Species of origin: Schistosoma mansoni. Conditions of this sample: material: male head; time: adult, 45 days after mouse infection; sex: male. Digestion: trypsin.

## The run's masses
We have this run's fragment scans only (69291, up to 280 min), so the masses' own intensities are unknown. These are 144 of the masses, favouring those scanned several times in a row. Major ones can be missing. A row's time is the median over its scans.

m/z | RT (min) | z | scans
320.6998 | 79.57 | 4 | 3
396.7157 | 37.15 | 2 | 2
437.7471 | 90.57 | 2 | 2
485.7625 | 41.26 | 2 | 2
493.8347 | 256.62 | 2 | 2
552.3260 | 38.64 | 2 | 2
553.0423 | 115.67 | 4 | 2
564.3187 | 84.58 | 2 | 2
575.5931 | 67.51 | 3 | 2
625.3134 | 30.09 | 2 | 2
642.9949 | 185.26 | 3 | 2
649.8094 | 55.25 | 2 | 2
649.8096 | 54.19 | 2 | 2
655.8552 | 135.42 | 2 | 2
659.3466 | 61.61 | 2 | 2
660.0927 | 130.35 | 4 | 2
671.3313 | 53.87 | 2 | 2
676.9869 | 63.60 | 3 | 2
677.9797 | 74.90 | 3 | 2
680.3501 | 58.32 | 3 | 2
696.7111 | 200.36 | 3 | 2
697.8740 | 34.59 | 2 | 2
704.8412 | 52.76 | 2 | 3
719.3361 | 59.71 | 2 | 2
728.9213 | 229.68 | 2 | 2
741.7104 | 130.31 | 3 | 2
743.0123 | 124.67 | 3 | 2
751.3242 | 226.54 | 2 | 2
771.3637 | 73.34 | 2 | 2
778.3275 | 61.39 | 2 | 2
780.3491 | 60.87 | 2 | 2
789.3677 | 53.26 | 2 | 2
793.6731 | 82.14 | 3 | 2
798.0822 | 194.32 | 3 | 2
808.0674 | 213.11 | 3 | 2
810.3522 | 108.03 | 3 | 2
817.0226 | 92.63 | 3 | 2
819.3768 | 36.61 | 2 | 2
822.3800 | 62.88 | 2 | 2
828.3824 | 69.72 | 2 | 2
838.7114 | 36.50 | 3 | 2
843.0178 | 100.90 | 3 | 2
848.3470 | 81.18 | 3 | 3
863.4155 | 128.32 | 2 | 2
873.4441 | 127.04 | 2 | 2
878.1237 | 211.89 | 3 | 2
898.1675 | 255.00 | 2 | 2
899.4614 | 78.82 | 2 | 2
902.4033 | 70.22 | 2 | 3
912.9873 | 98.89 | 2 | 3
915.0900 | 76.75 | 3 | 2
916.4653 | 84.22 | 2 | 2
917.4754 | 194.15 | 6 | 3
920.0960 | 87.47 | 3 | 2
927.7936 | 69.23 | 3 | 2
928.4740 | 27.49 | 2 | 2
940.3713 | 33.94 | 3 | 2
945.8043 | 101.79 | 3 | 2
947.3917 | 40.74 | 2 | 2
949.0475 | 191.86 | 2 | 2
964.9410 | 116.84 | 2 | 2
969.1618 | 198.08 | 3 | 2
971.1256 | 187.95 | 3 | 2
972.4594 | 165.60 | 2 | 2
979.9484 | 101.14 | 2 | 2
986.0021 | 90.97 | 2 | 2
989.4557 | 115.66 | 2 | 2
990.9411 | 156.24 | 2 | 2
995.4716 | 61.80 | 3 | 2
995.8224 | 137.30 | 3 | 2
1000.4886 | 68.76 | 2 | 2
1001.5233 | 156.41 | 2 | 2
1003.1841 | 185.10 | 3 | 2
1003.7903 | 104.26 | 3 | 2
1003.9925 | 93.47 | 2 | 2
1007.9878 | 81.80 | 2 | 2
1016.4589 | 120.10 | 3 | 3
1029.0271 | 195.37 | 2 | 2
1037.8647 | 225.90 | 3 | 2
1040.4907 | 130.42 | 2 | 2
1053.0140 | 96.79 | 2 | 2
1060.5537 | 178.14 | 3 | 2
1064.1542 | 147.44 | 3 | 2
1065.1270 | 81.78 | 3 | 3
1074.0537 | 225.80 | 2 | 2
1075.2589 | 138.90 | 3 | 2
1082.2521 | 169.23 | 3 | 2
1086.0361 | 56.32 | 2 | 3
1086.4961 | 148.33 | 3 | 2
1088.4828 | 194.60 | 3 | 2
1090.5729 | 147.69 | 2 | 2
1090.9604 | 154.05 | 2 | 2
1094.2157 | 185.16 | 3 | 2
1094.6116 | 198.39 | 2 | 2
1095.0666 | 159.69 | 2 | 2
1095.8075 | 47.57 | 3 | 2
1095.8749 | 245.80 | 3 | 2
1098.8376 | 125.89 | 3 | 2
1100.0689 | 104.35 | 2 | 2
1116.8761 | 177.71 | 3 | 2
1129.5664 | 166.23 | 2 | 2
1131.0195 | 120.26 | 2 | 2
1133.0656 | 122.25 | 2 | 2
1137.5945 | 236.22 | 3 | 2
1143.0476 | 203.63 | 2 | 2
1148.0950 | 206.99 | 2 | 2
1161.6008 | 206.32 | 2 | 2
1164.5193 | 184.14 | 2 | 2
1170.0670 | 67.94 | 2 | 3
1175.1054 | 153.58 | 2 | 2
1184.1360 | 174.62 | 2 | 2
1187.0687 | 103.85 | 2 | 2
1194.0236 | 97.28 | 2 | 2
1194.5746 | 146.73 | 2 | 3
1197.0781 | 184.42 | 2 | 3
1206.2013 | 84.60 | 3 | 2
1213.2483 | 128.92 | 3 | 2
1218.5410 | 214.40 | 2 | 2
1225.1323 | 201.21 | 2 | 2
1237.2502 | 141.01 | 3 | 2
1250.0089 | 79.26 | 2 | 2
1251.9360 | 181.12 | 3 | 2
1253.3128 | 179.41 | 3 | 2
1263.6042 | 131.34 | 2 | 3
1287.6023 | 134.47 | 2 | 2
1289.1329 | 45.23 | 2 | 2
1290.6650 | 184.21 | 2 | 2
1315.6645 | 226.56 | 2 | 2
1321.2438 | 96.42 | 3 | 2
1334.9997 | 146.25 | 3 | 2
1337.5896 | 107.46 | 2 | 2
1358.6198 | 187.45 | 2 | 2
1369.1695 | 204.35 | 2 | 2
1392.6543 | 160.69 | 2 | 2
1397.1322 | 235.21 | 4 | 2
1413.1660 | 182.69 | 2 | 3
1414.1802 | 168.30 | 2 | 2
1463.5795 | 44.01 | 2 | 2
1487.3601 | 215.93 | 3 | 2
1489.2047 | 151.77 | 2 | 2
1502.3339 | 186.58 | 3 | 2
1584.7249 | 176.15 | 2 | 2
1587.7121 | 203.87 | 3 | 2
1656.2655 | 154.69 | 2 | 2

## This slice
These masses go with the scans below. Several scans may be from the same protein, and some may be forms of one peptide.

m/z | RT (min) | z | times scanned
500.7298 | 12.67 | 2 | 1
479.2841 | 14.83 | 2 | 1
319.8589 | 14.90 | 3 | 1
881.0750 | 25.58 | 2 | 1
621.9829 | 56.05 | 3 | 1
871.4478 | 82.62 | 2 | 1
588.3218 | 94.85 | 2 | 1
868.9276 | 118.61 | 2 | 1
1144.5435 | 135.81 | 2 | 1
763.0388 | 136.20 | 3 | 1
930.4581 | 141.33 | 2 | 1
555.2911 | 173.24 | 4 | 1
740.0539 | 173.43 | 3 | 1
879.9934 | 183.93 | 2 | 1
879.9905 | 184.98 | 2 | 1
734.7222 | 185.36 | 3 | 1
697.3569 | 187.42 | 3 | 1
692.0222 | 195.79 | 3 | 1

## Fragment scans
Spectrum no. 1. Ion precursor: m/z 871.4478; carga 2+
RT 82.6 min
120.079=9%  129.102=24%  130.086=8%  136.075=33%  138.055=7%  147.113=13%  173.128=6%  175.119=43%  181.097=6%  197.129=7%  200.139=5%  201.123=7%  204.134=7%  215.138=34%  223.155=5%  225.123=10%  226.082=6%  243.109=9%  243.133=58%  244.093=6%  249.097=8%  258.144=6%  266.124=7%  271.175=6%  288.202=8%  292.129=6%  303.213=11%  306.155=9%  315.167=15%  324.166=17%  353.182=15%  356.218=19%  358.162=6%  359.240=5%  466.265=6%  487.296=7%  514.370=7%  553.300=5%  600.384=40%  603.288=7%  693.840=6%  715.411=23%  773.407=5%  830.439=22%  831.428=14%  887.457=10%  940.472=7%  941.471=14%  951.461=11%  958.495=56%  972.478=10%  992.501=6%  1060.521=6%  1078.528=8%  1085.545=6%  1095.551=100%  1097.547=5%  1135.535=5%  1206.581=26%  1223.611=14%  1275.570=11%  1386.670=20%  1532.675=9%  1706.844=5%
Assigned peaks: {"imm Y": 136.075, "y1+": 175.119, "a2+": 215.138, "b2-H2O+": 225.123, "b2+": 243.133, "int QD": 244.093, "int QH": 266.124, "y2-NH3+": 271.175, "y2+": 288.202, "int YQ": 292.129, "b3+": 356.218, "y3+": 359.240, "y4+": 487.296, "y5+": 600.384, "y11++": 693.840, "y6+": 715.411, "y7+": 830.439, "y8-NH3+": 941.471, "y8+": 958.495, "y9-NH3+": 1078.528, "y9+": 1095.551, "y10-NH3+": 1206.581, "y10+": 1223.611, "y11+": 1386.670}
Likeliest peptide: ELIYQHQDDLQAIR [99%]
From: SB domain-containing protein (A0A5K4FBD2)

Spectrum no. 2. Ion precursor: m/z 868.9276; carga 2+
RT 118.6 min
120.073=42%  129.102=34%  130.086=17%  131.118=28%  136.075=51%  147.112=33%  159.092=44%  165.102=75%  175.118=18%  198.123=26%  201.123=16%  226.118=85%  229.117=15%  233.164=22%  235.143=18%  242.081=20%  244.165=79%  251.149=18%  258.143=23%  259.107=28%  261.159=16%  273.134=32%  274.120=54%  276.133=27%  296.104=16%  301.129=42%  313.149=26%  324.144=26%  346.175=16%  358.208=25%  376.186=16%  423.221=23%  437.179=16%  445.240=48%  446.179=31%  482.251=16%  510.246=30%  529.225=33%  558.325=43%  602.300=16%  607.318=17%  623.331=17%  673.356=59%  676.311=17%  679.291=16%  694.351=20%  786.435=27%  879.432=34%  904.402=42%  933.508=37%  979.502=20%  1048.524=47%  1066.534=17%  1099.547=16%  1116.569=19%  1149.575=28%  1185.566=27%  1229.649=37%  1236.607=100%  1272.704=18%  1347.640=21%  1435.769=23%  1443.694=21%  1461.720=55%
Assigned peaks: {"y1-H2O+": 129.102, "y1-NH3+": 130.086, "y1+": 147.112, "y2+": 244.165, "b2-NH3+": 259.107, "b2+": 276.133, "int PQS": 313.149, "y3+": 358.208, "int DFL": 376.186, "y4+": 445.240, "int PQSTD": 529.225, "y5+": 558.325, "y6+": 673.356, "y7+": 786.435, "y8+": 933.508, "y9+": 1048.524, "y10+": 1149.575, "y11+": 1236.607, "y12-NH3+": 1347.640, "y13+": 1461.720}
Likeliest peptide: FQPQSTDFLDISNPK [99%]
From: Putative ubiquitin fusion degradaton protein (A0A3Q0KUV5)

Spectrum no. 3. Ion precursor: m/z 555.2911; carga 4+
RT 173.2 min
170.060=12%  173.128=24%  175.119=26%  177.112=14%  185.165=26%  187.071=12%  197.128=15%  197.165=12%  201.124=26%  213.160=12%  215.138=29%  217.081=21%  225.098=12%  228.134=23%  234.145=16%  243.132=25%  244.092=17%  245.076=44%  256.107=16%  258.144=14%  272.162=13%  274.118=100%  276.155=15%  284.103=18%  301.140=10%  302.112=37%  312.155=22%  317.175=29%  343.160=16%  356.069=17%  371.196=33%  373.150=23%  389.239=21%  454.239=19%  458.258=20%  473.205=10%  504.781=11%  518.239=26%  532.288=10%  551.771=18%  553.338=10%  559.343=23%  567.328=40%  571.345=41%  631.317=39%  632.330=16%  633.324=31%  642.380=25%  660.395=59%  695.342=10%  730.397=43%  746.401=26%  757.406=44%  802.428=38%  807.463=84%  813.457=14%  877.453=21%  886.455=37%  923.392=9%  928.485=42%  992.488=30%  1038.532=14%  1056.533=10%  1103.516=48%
Assigned peaks: {"b3-H2O++": 177.112, "y2+": 234.145, "int SLA": 272.162, "int VQD": 343.160, "y4-CH4SO+": 454.239, "b4+": 458.258, "y4+": 518.239, "y9-H2O++": 551.771, "b5-H2O+": 553.338, "y5-CH4SO+": 567.328, "b5+": 571.345, "y5+": 631.317, "b6+": 642.380, "y6+": 730.397, "b7+": 757.406, "y7-CH4SO+": 813.457, "y7+": 877.453, "b8+": 886.455, "y8-CH4SO+": 928.485, "y8+": 992.488, "y9-NH3+": 1103.516}
Likeliest peptide: KLESLADEIVQDFVLM(+15.99)HSK [99%]
From: Transmembrane protein tmp21-related (A0A3Q0KI75)

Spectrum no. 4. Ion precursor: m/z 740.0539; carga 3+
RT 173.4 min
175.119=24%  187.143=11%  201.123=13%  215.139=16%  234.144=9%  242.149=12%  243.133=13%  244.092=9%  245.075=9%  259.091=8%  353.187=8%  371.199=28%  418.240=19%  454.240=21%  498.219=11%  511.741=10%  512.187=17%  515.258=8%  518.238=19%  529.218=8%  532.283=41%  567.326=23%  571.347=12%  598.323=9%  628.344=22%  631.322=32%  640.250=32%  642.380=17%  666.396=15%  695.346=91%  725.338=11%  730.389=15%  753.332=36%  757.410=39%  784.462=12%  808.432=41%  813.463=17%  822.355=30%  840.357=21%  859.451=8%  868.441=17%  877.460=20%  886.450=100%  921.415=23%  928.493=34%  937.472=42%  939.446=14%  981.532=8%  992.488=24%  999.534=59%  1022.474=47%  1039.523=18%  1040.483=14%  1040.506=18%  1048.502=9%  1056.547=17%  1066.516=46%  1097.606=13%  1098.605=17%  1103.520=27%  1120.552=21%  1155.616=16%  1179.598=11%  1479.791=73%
The same neutral mass as scan 3, in a different charge state and at about the same time. Recurring here: that scan's b7+, b8+, y2+, y4+, y5+, y6+, y7+ and y8+.
Assigned peaks: {"y2+": 234.144, "y3+": 371.199, "y4-CH4SO+": 454.240, "y4+": 518.238, "y5-CH4SO+": 567.326, "b5+": 571.347, "y5+": 631.322, "b6+": 642.380, "y6-CH4SO+": 666.396, "y6+": 730.389, "b7+": 757.410, "y7-CH4SO+": 813.463, "y7-H2O+": 859.451, "b8-H2O+": 868.441, "y7+": 877.460, "b8+": 886.450, "y8-CH4SO+": 928.493, "b9-H2O+": 981.532, "y8+": 992.488, "b9+": 999.534, "y9-CH4SO+": 1056.547, "b10+": 1098.605, "y9-NH3+": 1103.520, "y9+": 1120.552, "y10-CH4SO+": 1155.616}
Likeliest peptide: KLESLADEIVQDFVLM(+15.99)HSK [99%]
From: Transmembrane protein tmp21-related (A0A3Q0KI75)

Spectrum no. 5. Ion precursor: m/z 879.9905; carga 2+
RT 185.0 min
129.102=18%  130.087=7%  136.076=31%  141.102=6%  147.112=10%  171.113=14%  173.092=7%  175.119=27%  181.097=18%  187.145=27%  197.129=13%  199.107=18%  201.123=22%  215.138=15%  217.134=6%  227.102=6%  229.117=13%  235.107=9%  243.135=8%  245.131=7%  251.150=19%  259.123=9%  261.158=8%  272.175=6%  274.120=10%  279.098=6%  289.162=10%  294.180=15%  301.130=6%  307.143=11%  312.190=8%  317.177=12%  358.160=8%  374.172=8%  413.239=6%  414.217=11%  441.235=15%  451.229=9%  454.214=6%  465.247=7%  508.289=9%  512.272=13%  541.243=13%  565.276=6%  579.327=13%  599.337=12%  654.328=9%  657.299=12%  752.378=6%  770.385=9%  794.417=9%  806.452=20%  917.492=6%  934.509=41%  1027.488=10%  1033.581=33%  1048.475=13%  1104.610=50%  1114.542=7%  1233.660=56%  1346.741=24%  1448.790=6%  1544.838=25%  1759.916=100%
Assigned peaks: {"y1+": 175.119, "a2+": 187.145, "b2-H2O+": 197.129, "b2+": 215.138, "b3-H2O+": 294.180, "b3+": 312.190, "b4+": 413.239, "int PTLE": 441.235, "y4+": 508.289, "int PTLEA": 512.272, "y5+": 579.327, "y7+": 806.452, "y8-NH3+": 917.492, "y8+": 934.509, "y9+": 1033.581, "y10+": 1104.610, "y11+": 1233.660, "y12+": 1346.741, "y14+": 1544.838}
Likeliest peptide: TLPTLEAVQNLASFVR [99%]
From: Interleukin enhancer binding factor, putative (A0A3Q0KND6)

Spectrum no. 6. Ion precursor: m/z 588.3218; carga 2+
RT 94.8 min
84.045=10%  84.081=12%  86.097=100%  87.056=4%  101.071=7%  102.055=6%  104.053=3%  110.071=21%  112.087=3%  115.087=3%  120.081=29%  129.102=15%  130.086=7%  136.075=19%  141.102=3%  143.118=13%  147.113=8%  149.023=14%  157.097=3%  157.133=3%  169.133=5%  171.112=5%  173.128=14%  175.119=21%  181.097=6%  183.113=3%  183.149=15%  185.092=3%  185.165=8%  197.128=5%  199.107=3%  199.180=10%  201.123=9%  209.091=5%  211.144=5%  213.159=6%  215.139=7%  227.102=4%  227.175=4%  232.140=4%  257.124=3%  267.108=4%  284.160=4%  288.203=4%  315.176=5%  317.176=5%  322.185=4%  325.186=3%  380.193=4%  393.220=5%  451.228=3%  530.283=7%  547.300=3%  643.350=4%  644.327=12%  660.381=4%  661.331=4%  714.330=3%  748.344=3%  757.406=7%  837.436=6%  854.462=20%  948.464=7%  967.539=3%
Assigned peaks: {"a1+": 84.045, "imm L/I": 86.097, "imm N": 87.056, "imm Q": 101.071, "imm H": 110.071, "imm R-NH3": 112.087, "imm F": 120.081, "y1+": 175.119, "a2+": 181.097, "int PL-CO": 183.149, "b2+": 209.091, "int PL": 211.144, "y2+": 322.185, "int PLN": 325.186, "y3+": 393.220, "y4+": 530.283, "y5+": 644.327, "y6+": 757.406, "b8-NH3+": 837.436, "b8+": 854.462, "y8+": 967.539}
Likeliest peptide: (-17.03)-QPLPLNHAFR [99%]
From: Interleukin enhancer binding factor, putative (A0A3Q0KND6)

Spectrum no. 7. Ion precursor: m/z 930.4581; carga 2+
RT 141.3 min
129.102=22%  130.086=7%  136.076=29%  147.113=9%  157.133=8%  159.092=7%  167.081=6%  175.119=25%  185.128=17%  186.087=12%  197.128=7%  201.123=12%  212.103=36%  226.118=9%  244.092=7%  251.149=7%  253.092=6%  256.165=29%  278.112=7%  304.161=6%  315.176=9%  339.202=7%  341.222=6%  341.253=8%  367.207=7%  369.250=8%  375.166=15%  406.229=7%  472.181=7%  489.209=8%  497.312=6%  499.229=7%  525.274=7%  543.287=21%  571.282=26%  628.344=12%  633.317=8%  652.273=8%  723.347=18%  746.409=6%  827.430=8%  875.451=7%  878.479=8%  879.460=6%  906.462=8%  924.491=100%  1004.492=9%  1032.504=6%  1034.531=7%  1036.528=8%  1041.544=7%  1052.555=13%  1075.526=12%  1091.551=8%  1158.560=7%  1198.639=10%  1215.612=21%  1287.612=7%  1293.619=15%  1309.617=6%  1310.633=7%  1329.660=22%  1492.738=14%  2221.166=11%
Assigned peaks: {"a2+": 129.102, "imm Y": 136.076, "y1+": 175.119, "int PNY": 375.166, "int PNYN": 489.209, "int PNYNY": 652.273, "y7+": 827.430, "y8+": 924.491, "y9-H2O+": 1034.531, "y9+": 1052.555, "y10+": 1215.612, "y11+": 1329.660, "y12+": 1492.738}
Likeliest peptide: GVPNYNYQPGSLTFFR [90%]
From: Putative ubiquitin fusion degradaton protein (A0A3Q0KUV5)

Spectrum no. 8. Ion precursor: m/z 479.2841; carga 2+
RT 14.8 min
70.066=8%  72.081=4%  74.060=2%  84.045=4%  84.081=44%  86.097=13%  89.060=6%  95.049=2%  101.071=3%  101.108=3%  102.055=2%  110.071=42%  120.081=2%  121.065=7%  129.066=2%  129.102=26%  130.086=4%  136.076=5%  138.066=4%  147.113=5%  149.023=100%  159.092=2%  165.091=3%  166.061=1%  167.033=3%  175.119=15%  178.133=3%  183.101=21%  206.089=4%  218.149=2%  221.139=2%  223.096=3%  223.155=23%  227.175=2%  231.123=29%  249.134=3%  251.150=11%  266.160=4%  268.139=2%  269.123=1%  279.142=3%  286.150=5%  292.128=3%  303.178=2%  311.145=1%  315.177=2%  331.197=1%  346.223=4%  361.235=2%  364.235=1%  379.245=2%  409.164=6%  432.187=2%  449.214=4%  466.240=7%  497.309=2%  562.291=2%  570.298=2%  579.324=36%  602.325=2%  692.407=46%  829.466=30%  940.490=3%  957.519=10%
Assigned peaks: {"imm Q-NH3": 84.045, "imm K-NH3": 84.081, "imm L/I": 86.097, "imm Q": 101.071, "a1+": 101.108, "imm H": 110.071, "imm Y": 136.076, "y1+": 175.119, "b2-NH3+": 249.134, "b2+": 266.160, "y2-NH3+": 286.150, "y2+": 303.178, "b3-H2O+": 361.235, "int HIL": 364.235, "b3+": 379.245, "y3-NH3+": 449.214, "y3+": 466.240, "y4+": 579.324, "y5+": 692.407, "y6+": 829.466}
Likeliest peptide: KHILYQR [99%]
From: Transmembrane protein tmp21-related (A0A3Q0KI75)

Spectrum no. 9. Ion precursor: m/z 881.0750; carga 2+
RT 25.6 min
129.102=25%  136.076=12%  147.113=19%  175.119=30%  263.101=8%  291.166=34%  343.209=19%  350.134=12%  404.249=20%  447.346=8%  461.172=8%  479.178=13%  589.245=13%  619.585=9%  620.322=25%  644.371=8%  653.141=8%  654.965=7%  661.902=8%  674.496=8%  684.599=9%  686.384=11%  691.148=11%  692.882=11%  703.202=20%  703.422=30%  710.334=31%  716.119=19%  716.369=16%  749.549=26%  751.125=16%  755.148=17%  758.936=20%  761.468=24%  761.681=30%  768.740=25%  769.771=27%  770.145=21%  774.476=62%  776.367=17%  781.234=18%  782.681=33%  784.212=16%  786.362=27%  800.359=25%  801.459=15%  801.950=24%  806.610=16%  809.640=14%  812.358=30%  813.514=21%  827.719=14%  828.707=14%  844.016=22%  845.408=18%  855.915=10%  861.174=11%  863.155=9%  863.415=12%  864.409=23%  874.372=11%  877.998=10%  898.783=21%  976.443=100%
Assigned peaks: no ion series assigned
Likeliest peptide: none found

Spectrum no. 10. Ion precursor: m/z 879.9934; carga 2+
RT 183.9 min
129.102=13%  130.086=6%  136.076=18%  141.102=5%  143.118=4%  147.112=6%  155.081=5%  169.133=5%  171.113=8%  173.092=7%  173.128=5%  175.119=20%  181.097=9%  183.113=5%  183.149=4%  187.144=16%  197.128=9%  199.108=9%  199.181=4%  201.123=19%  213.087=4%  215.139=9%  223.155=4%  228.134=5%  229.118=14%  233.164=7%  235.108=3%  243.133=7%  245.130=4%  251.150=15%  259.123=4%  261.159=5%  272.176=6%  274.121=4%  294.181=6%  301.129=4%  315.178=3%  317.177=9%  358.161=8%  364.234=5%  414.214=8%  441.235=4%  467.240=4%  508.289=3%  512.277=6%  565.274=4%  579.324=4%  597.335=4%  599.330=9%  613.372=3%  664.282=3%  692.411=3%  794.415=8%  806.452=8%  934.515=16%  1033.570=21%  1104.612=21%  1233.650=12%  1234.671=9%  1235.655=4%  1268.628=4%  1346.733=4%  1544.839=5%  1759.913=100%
Same precursor as scan 5. Recurring here: that scan's y5+, y7+, y8+, y9+, y10+, y11+, y12+ and y14+.
Assigned peaks: {"y1+": 175.119, "a2+": 187.144, "b2-H2O+": 197.128, "b2+": 215.139, "b3-H2O+": 294.181, "int PTLE": 441.235, "y4+": 508.289, "y5+": 579.324, "y6+": 692.411, "y7+": 806.452, "y8+": 934.515, "y9+": 1033.570, "y10+": 1104.612, "y11+": 1233.650, "b12-NH3+": 1234.671, "y12+": 1346.733, "y14+": 1544.839}
Likeliest peptide: TLPTLEAVQNLASFVR [99%]
From: Interleukin enhancer binding factor, putative (A0A3Q0KND6)

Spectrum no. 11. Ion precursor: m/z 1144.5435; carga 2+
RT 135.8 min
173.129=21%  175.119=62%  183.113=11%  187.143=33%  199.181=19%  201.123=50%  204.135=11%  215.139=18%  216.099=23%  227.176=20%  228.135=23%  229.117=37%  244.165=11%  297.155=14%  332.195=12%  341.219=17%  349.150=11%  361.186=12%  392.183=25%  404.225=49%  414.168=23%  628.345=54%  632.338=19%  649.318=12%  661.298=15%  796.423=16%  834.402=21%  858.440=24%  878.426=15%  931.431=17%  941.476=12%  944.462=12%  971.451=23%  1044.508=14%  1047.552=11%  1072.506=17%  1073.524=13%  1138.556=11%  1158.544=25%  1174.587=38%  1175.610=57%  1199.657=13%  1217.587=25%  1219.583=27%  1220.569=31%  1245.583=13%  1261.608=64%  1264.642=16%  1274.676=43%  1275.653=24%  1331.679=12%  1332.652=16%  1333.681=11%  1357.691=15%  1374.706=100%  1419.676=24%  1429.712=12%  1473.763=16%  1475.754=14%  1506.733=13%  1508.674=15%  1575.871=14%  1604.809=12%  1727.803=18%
Assigned peaks: {"y1+": 175.119, "a2+": 199.181, "b2+": 227.176, "b3+": 341.219, "y4+": 404.225, "y6+": 632.338, "y8+": 834.402, "y9+": 971.451, "y10+": 1072.506, "y11+": 1219.583, "y12+": 1332.652, "y13+": 1419.676, "y14+": 1506.733}
Likeliest peptide: ILNYGGYSSLFTHSDLDAASR via the M+1 peak [70%] or ILN(+0.98)YGGYSSLFTHSDLDAASR [15%]
A deamidated peptide is hard to tell from a heavier isotope of the unmodified one.
From: Interleukin enhancer binding factor, putative (A0A3Q0KND6)

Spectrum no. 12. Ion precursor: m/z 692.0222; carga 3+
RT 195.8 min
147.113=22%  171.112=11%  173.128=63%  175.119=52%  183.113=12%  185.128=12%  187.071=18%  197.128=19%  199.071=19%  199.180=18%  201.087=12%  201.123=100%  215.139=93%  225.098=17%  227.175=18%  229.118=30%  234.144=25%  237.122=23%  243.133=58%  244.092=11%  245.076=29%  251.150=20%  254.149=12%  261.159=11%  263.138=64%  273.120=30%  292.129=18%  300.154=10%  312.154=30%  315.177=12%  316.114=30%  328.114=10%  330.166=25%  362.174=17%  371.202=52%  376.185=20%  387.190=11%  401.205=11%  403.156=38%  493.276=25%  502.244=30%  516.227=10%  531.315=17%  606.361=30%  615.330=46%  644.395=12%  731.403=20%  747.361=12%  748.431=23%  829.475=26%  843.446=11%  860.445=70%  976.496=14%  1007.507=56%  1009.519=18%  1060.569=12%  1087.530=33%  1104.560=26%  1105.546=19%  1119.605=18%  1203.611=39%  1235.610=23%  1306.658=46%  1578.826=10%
Assigned peaks: {"y1+": 147.113, "a2+": 215.139, "y2+": 234.144, "b2+": 243.133, "int LAD": 300.154, "b3-H2O+": 312.154, "int ADE": 316.114, "b3+": 330.166, "y3+": 371.202, "int SLAD": 387.190, "int ESLA": 401.205, "y4+": 502.244, "y5+": 615.330, "y7-H2O+": 843.446, "y8+": 976.496, "y9-NH3+": 1087.530, "y9+": 1104.560, "y10+": 1203.611}
Likeliest peptide: LESLADEIVQDFVLMHSK [99%]
From: Transmembrane protein tmp21-related (A0A3Q0KI75)

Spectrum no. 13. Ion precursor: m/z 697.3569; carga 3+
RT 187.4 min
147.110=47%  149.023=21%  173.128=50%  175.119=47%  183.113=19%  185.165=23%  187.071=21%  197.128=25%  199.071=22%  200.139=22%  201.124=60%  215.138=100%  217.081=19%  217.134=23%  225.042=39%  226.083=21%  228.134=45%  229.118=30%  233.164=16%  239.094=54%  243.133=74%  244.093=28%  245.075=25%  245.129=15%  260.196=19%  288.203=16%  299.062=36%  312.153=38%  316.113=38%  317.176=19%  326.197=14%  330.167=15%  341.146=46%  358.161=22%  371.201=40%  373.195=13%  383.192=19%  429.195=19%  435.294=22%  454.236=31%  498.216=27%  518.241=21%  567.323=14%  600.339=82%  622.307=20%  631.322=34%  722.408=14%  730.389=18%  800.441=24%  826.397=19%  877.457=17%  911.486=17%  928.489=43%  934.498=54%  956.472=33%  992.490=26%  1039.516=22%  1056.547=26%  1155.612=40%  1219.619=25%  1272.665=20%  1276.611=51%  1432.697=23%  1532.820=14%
Relative to scan 12, the neutral mass is about 16.00 Da heavier. Shared peaks include that scan's b2+, b3+ and y3+. Moved by the same mass: scan 12's y4+ to 518.241, y5+ to 631.322, y8+ to 992.490, y10+ to 1219.619.
Assigned peaks: {"a2+": 215.138, "b2+": 243.133, "b3-H2O+": 312.153, "int ADE": 316.113, "b3+": 330.167, "int DEI": 358.161, "y3+": 371.201, "int LADE": 429.195, "y4+": 518.241, "y5-CH4SO+": 567.323, "y5+": 631.322, "y6+": 730.389, "y7+": 877.457, "y8-CH4SO+": 928.489, "y8+": 992.490, "y9-CH4SO+": 1056.547, "y10-CH4SO+": 1155.612, "y10+": 1219.619}
Likeliest peptide: LESLADEIVQDFVLM(+15.99)HSK [99%]
From: Transmembrane protein tmp21-related (A0A3Q0KI75)

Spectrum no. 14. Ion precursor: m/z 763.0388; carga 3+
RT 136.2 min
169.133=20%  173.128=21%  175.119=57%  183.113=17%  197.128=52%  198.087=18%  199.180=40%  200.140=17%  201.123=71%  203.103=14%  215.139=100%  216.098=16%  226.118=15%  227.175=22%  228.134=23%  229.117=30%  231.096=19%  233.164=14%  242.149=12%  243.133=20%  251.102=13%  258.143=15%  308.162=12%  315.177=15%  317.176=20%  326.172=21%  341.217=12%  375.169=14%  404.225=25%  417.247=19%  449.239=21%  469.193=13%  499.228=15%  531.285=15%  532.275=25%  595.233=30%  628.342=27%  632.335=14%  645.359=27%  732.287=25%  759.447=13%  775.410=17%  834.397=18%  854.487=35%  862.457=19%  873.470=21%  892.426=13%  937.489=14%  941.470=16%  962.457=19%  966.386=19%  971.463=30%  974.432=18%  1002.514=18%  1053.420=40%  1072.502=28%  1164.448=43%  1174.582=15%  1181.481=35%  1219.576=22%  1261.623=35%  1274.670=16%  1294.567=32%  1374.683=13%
Assigned peaks: {"y1+": 175.119, "a2+": 199.180, "b2+": 227.175, "y6-NH3++": 308.162, "y3-H2O+": 315.177, "b3+": 341.217, "y4+": 404.225, "int SLFT": 449.239, "y6+": 632.335, "y8+": 834.397, "y17++": 892.426, "y9+": 971.463, "y10+": 1072.502, "y11+": 1219.576}
Likeliest peptide: ILNYGGYSSLFTHSDLDAASR [99%]
From: Interleukin enhancer binding factor, putative (A0A3Q0KND6)
Probably mixed in: EITEFM(+15.99)NLIQSSFHC(+57.02)C(+57.02)GAK, 3+, precursor 763.34. Ions: b2+ 243.133, y5+ 595.233, y6+ 732.287, y8+ 966.386, y9+ 1053.420, y10+ 1181.481, y11+ 1294.567

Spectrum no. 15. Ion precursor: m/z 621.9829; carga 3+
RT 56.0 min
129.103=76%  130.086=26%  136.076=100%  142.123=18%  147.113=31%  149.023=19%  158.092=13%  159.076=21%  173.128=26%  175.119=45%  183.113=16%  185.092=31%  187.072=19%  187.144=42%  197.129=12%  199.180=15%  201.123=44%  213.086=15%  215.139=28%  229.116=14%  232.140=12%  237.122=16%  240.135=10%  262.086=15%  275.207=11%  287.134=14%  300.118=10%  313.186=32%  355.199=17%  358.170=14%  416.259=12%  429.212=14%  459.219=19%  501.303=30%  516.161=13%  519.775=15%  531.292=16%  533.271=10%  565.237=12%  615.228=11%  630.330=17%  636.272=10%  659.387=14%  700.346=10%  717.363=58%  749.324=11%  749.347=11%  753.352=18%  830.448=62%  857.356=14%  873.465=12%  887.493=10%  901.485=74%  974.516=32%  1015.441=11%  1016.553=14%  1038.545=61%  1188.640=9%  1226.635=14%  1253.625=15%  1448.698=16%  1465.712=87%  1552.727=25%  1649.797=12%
Assigned peaks: {"y1-NH3+": 158.092, "y1+": 175.119, "a2+": 187.144, "b2-H2O+": 197.129, "b2+": 215.139, "int SPD": 300.118, "int SNLN": 429.212, "y9++": 519.775, "int PDSQH": 565.237, "y5+": 630.330, "int PDSQHA": 636.272, "y6+": 717.363, "y7+": 830.448, "y8+": 901.485, "y9+": 1038.545, "y11+": 1253.625, "y13-NH3+": 1448.698, "y13+": 1465.712, "y15+": 1649.797}
Likeliest peptide: LTPSPDSQHALSNLNNR [99%]
From: Interleukin enhancer binding factor, putative (A0A3Q0KND6)

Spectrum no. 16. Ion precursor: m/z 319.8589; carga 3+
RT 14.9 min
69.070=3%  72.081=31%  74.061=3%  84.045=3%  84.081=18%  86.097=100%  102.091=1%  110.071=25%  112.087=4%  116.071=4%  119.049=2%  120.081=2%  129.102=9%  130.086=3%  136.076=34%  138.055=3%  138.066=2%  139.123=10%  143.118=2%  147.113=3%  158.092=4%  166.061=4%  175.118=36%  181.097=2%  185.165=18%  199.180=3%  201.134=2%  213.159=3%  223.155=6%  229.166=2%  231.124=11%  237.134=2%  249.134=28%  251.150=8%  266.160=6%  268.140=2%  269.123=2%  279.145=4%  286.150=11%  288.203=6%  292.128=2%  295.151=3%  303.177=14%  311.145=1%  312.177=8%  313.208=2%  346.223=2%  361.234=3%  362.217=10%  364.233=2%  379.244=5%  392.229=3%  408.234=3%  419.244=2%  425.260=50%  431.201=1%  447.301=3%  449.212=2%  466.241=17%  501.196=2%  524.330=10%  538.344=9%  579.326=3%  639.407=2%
The same neutral mass as scan 8, at another charge and at about the same time. The peaks in common include that scan's b2+, b3+, y1+, y2+, y3+ and y4+.
Assigned peaks: {"imm Q-NH3": 84.045, "imm K-NH3": 84.081, "imm L/I": 86.097, "imm H": 110.071, "imm R-NH3": 112.087, "imm Y": 136.076, "y1-NH3+": 158.092, "y1+": 175.118, "int HI-CO": 223.155, "b2-NH3+": 249.134, "int HI": 251.150, "b2+": 266.160, "y2-NH3+": 286.150, "int YQ": 292.128, "y2+": 303.177, "b3-H2O+": 361.234, "b3-NH3+": 362.217, "int HIL": 364.233, "b3+": 379.244, "b6++": 392.229, "y3-NH3+": 449.212, "y3+": 466.241, "y4+": 579.326}
Likeliest peptide: KHILYQR [99%]
From: Transmembrane protein tmp21-related (A0A3Q0KI75)

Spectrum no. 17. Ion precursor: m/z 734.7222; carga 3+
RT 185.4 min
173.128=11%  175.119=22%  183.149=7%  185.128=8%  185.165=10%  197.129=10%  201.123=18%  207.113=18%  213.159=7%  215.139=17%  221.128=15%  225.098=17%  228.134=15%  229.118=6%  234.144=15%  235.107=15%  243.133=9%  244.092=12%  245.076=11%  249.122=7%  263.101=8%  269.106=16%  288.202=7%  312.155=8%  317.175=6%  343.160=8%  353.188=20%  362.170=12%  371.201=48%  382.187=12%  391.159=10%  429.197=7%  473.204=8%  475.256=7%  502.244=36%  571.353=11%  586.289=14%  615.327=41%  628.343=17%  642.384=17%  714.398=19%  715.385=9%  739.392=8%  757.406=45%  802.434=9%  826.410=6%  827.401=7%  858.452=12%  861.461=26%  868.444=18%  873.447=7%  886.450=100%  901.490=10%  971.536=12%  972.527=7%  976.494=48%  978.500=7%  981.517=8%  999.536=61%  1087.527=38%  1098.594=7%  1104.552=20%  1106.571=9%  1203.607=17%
Compared with scan 3, this peptide measures about 15.99 Da lighter. Recurring here: that scan's b5+, b6+, b7+, b8+ and y2+. Shifted by that mass: scan 3's y4+ to 502.244, y5+ to 615.327, y6+ to 714.398, y7+ to 861.461, y8+ to 976.494.
Assigned peaks: {"int SL-CO": 173.128, "int LA": 185.128, "int IV-CO": 185.165, "int SL": 201.123, "int IV": 213.159, "int LE-CO": 215.139, "int HS": 225.098, "int VQ": 228.134, "y2+": 234.144, "int DF-CO": 235.107, "int LE": 243.133, "int QD": 244.092, "int DE": 245.076, "int DF": 263.101, "int MH": 269.106, "int VQD": 343.160, "y3-H2O+": 353.188, "int DFV": 362.170, "y3+": 371.201, "int LMH": 382.187, "int QDF": 391.159, "int LADE": 429.197, "int DFVL": 475.256, "y4+": 502.244, "b5+": 571.353, "y5+": 615.327, "b6+": 642.384, "y6+": 714.398, "b7-H2O+": 739.392, "b7+": 757.406, "a8+": 858.452, "y7+": 861.461, "b8-H2O+": 868.444, "b8+": 886.450, "a9+": 971.536, "y8+": 976.494, "b9-H2O+": 981.517, "b9+": 999.536, "y9-NH3+": 1087.527, "b10+": 1098.594, "y9+": 1104.552, "y10+": 1203.607}
Likeliest peptide: KLESLADEIVQDFVLMHSK [99%]
From: Transmembrane protein tmp21-related (A0A3Q0KI75)

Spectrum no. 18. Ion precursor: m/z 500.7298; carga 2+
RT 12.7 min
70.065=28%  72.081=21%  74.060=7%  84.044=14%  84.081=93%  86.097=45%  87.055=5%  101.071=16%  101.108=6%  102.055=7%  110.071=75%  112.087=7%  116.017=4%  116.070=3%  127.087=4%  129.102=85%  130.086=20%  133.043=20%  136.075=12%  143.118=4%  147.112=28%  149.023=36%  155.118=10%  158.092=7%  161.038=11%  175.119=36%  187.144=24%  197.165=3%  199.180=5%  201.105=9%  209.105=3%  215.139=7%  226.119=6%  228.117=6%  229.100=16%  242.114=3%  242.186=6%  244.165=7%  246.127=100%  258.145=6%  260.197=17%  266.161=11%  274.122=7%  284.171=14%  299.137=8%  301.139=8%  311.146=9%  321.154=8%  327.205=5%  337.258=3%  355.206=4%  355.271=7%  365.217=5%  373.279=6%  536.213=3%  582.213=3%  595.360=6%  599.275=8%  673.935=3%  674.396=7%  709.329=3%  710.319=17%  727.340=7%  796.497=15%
Assigned peaks: {"imm E-H2O": 84.044, "imm K-NH3": 84.081, "imm L/I": 86.097, "imm Q": 101.071, "imm K": 101.108, "imm E": 102.055, "imm H": 110.071, "y1-H2O+": 129.102, "y1-NH3+": 130.086, "a1+": 133.043, "y1+": 147.112, "a2+": 246.127, "y2-H2O+": 266.161, "b2+": 274.122, "y2+": 284.171, "y3+": 355.206, "y5+": 599.275, "y6-H2O+": 709.329, "y6-NH3+": 710.319, "y6+": 727.340}
Likeliest peptide: C(+57.02)IQDEAHK [99%]
From: Transmembrane protein tmp21-related (A0A3Q0KI75)

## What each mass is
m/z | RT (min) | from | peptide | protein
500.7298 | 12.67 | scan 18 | C(+57.02)IQDEAHK | Transmembrane protein tmp21-related (A0A3Q0KI75)
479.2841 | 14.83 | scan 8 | KHILYQR | Transmembrane protein tmp21-related (A0A3Q0KI75)
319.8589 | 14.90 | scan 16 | KHILYQR | Transmembrane protein tmp21-related (A0A3Q0KI75)
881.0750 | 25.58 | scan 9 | unlabelled | -
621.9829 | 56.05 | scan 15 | LTPSPDSQHALSNLNNR | Interleukin enhancer binding factor, putative (A0A3Q0KND6)
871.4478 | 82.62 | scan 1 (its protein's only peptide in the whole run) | ELIYQHQDDLQAIR | SB domain-containing protein (A0A5K4FBD2) (rests on one peptide)
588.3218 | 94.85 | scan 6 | (-17.03)-QPLPLNHAFR | Interleukin enhancer binding factor, putative (A0A3Q0KND6)
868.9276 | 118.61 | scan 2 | FQPQSTDFLDISNPK | Putative ubiquitin fusion degradaton protein (A0A3Q0KUV5)
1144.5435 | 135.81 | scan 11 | ILNYGGYSSLFTHSDLDAASR via the M+1 peak (uncertain) | Interleukin enhancer binding factor, putative (A0A3Q0KND6)
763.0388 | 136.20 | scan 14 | ILNYGGYSSLFTHSDLDAASR | Interleukin enhancer binding factor, putative (A0A3Q0KND6)
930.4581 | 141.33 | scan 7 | GVPNYNYQPGSLTFFR | Putative ubiquitin fusion degradaton protein (A0A3Q0KUV5)
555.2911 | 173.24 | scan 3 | KLESLADEIVQDFVLM(+15.99)HSK | Transmembrane protein tmp21-related (A0A3Q0KI75)
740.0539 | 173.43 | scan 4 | KLESLADEIVQDFVLM(+15.99)HSK | Transmembrane protein tmp21-related (A0A3Q0KI75)
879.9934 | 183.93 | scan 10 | TLPTLEAVQNLASFVR | Interleukin enhancer binding factor, putative (A0A3Q0KND6)
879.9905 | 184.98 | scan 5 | TLPTLEAVQNLASFVR | Interleukin enhancer binding factor, putative (A0A3Q0KND6)
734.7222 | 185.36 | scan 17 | KLESLADEIVQDFVLMHSK | Transmembrane protein tmp21-related (A0A3Q0KI75)
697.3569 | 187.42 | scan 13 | LESLADEIVQDFVLM(+15.99)HSK | Transmembrane protein tmp21-related (A0A3Q0KI75)
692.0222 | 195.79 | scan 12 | LESLADEIVQDFVLMHSK | Transmembrane protein tmp21-related (A0A3Q0KI75)

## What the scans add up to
- Scans 2 and 7: 2 peptides of Putative ubiquitin fusion degradaton protein (A0A3Q0KUV5). These scans cover residues 118-132 and 259-274 of its 304 residues.
- Scans 3, 4, 8, 12, 13, 16, 17 and 18: 4 peptides of Transmembrane protein tmp21-related (A0A3Q0KI75). These scans cover residues 34-41, 68-74 and 140-158 of its 206 residues.
- Scans 5, 6, 10, 11, 14 and 15: 4 peptides of Interleukin enhancer binding factor, putative (A0A3Q0KND6). These scans cover residues 57-73, 122-137, 257-266 and 317-337 of its 401 residues.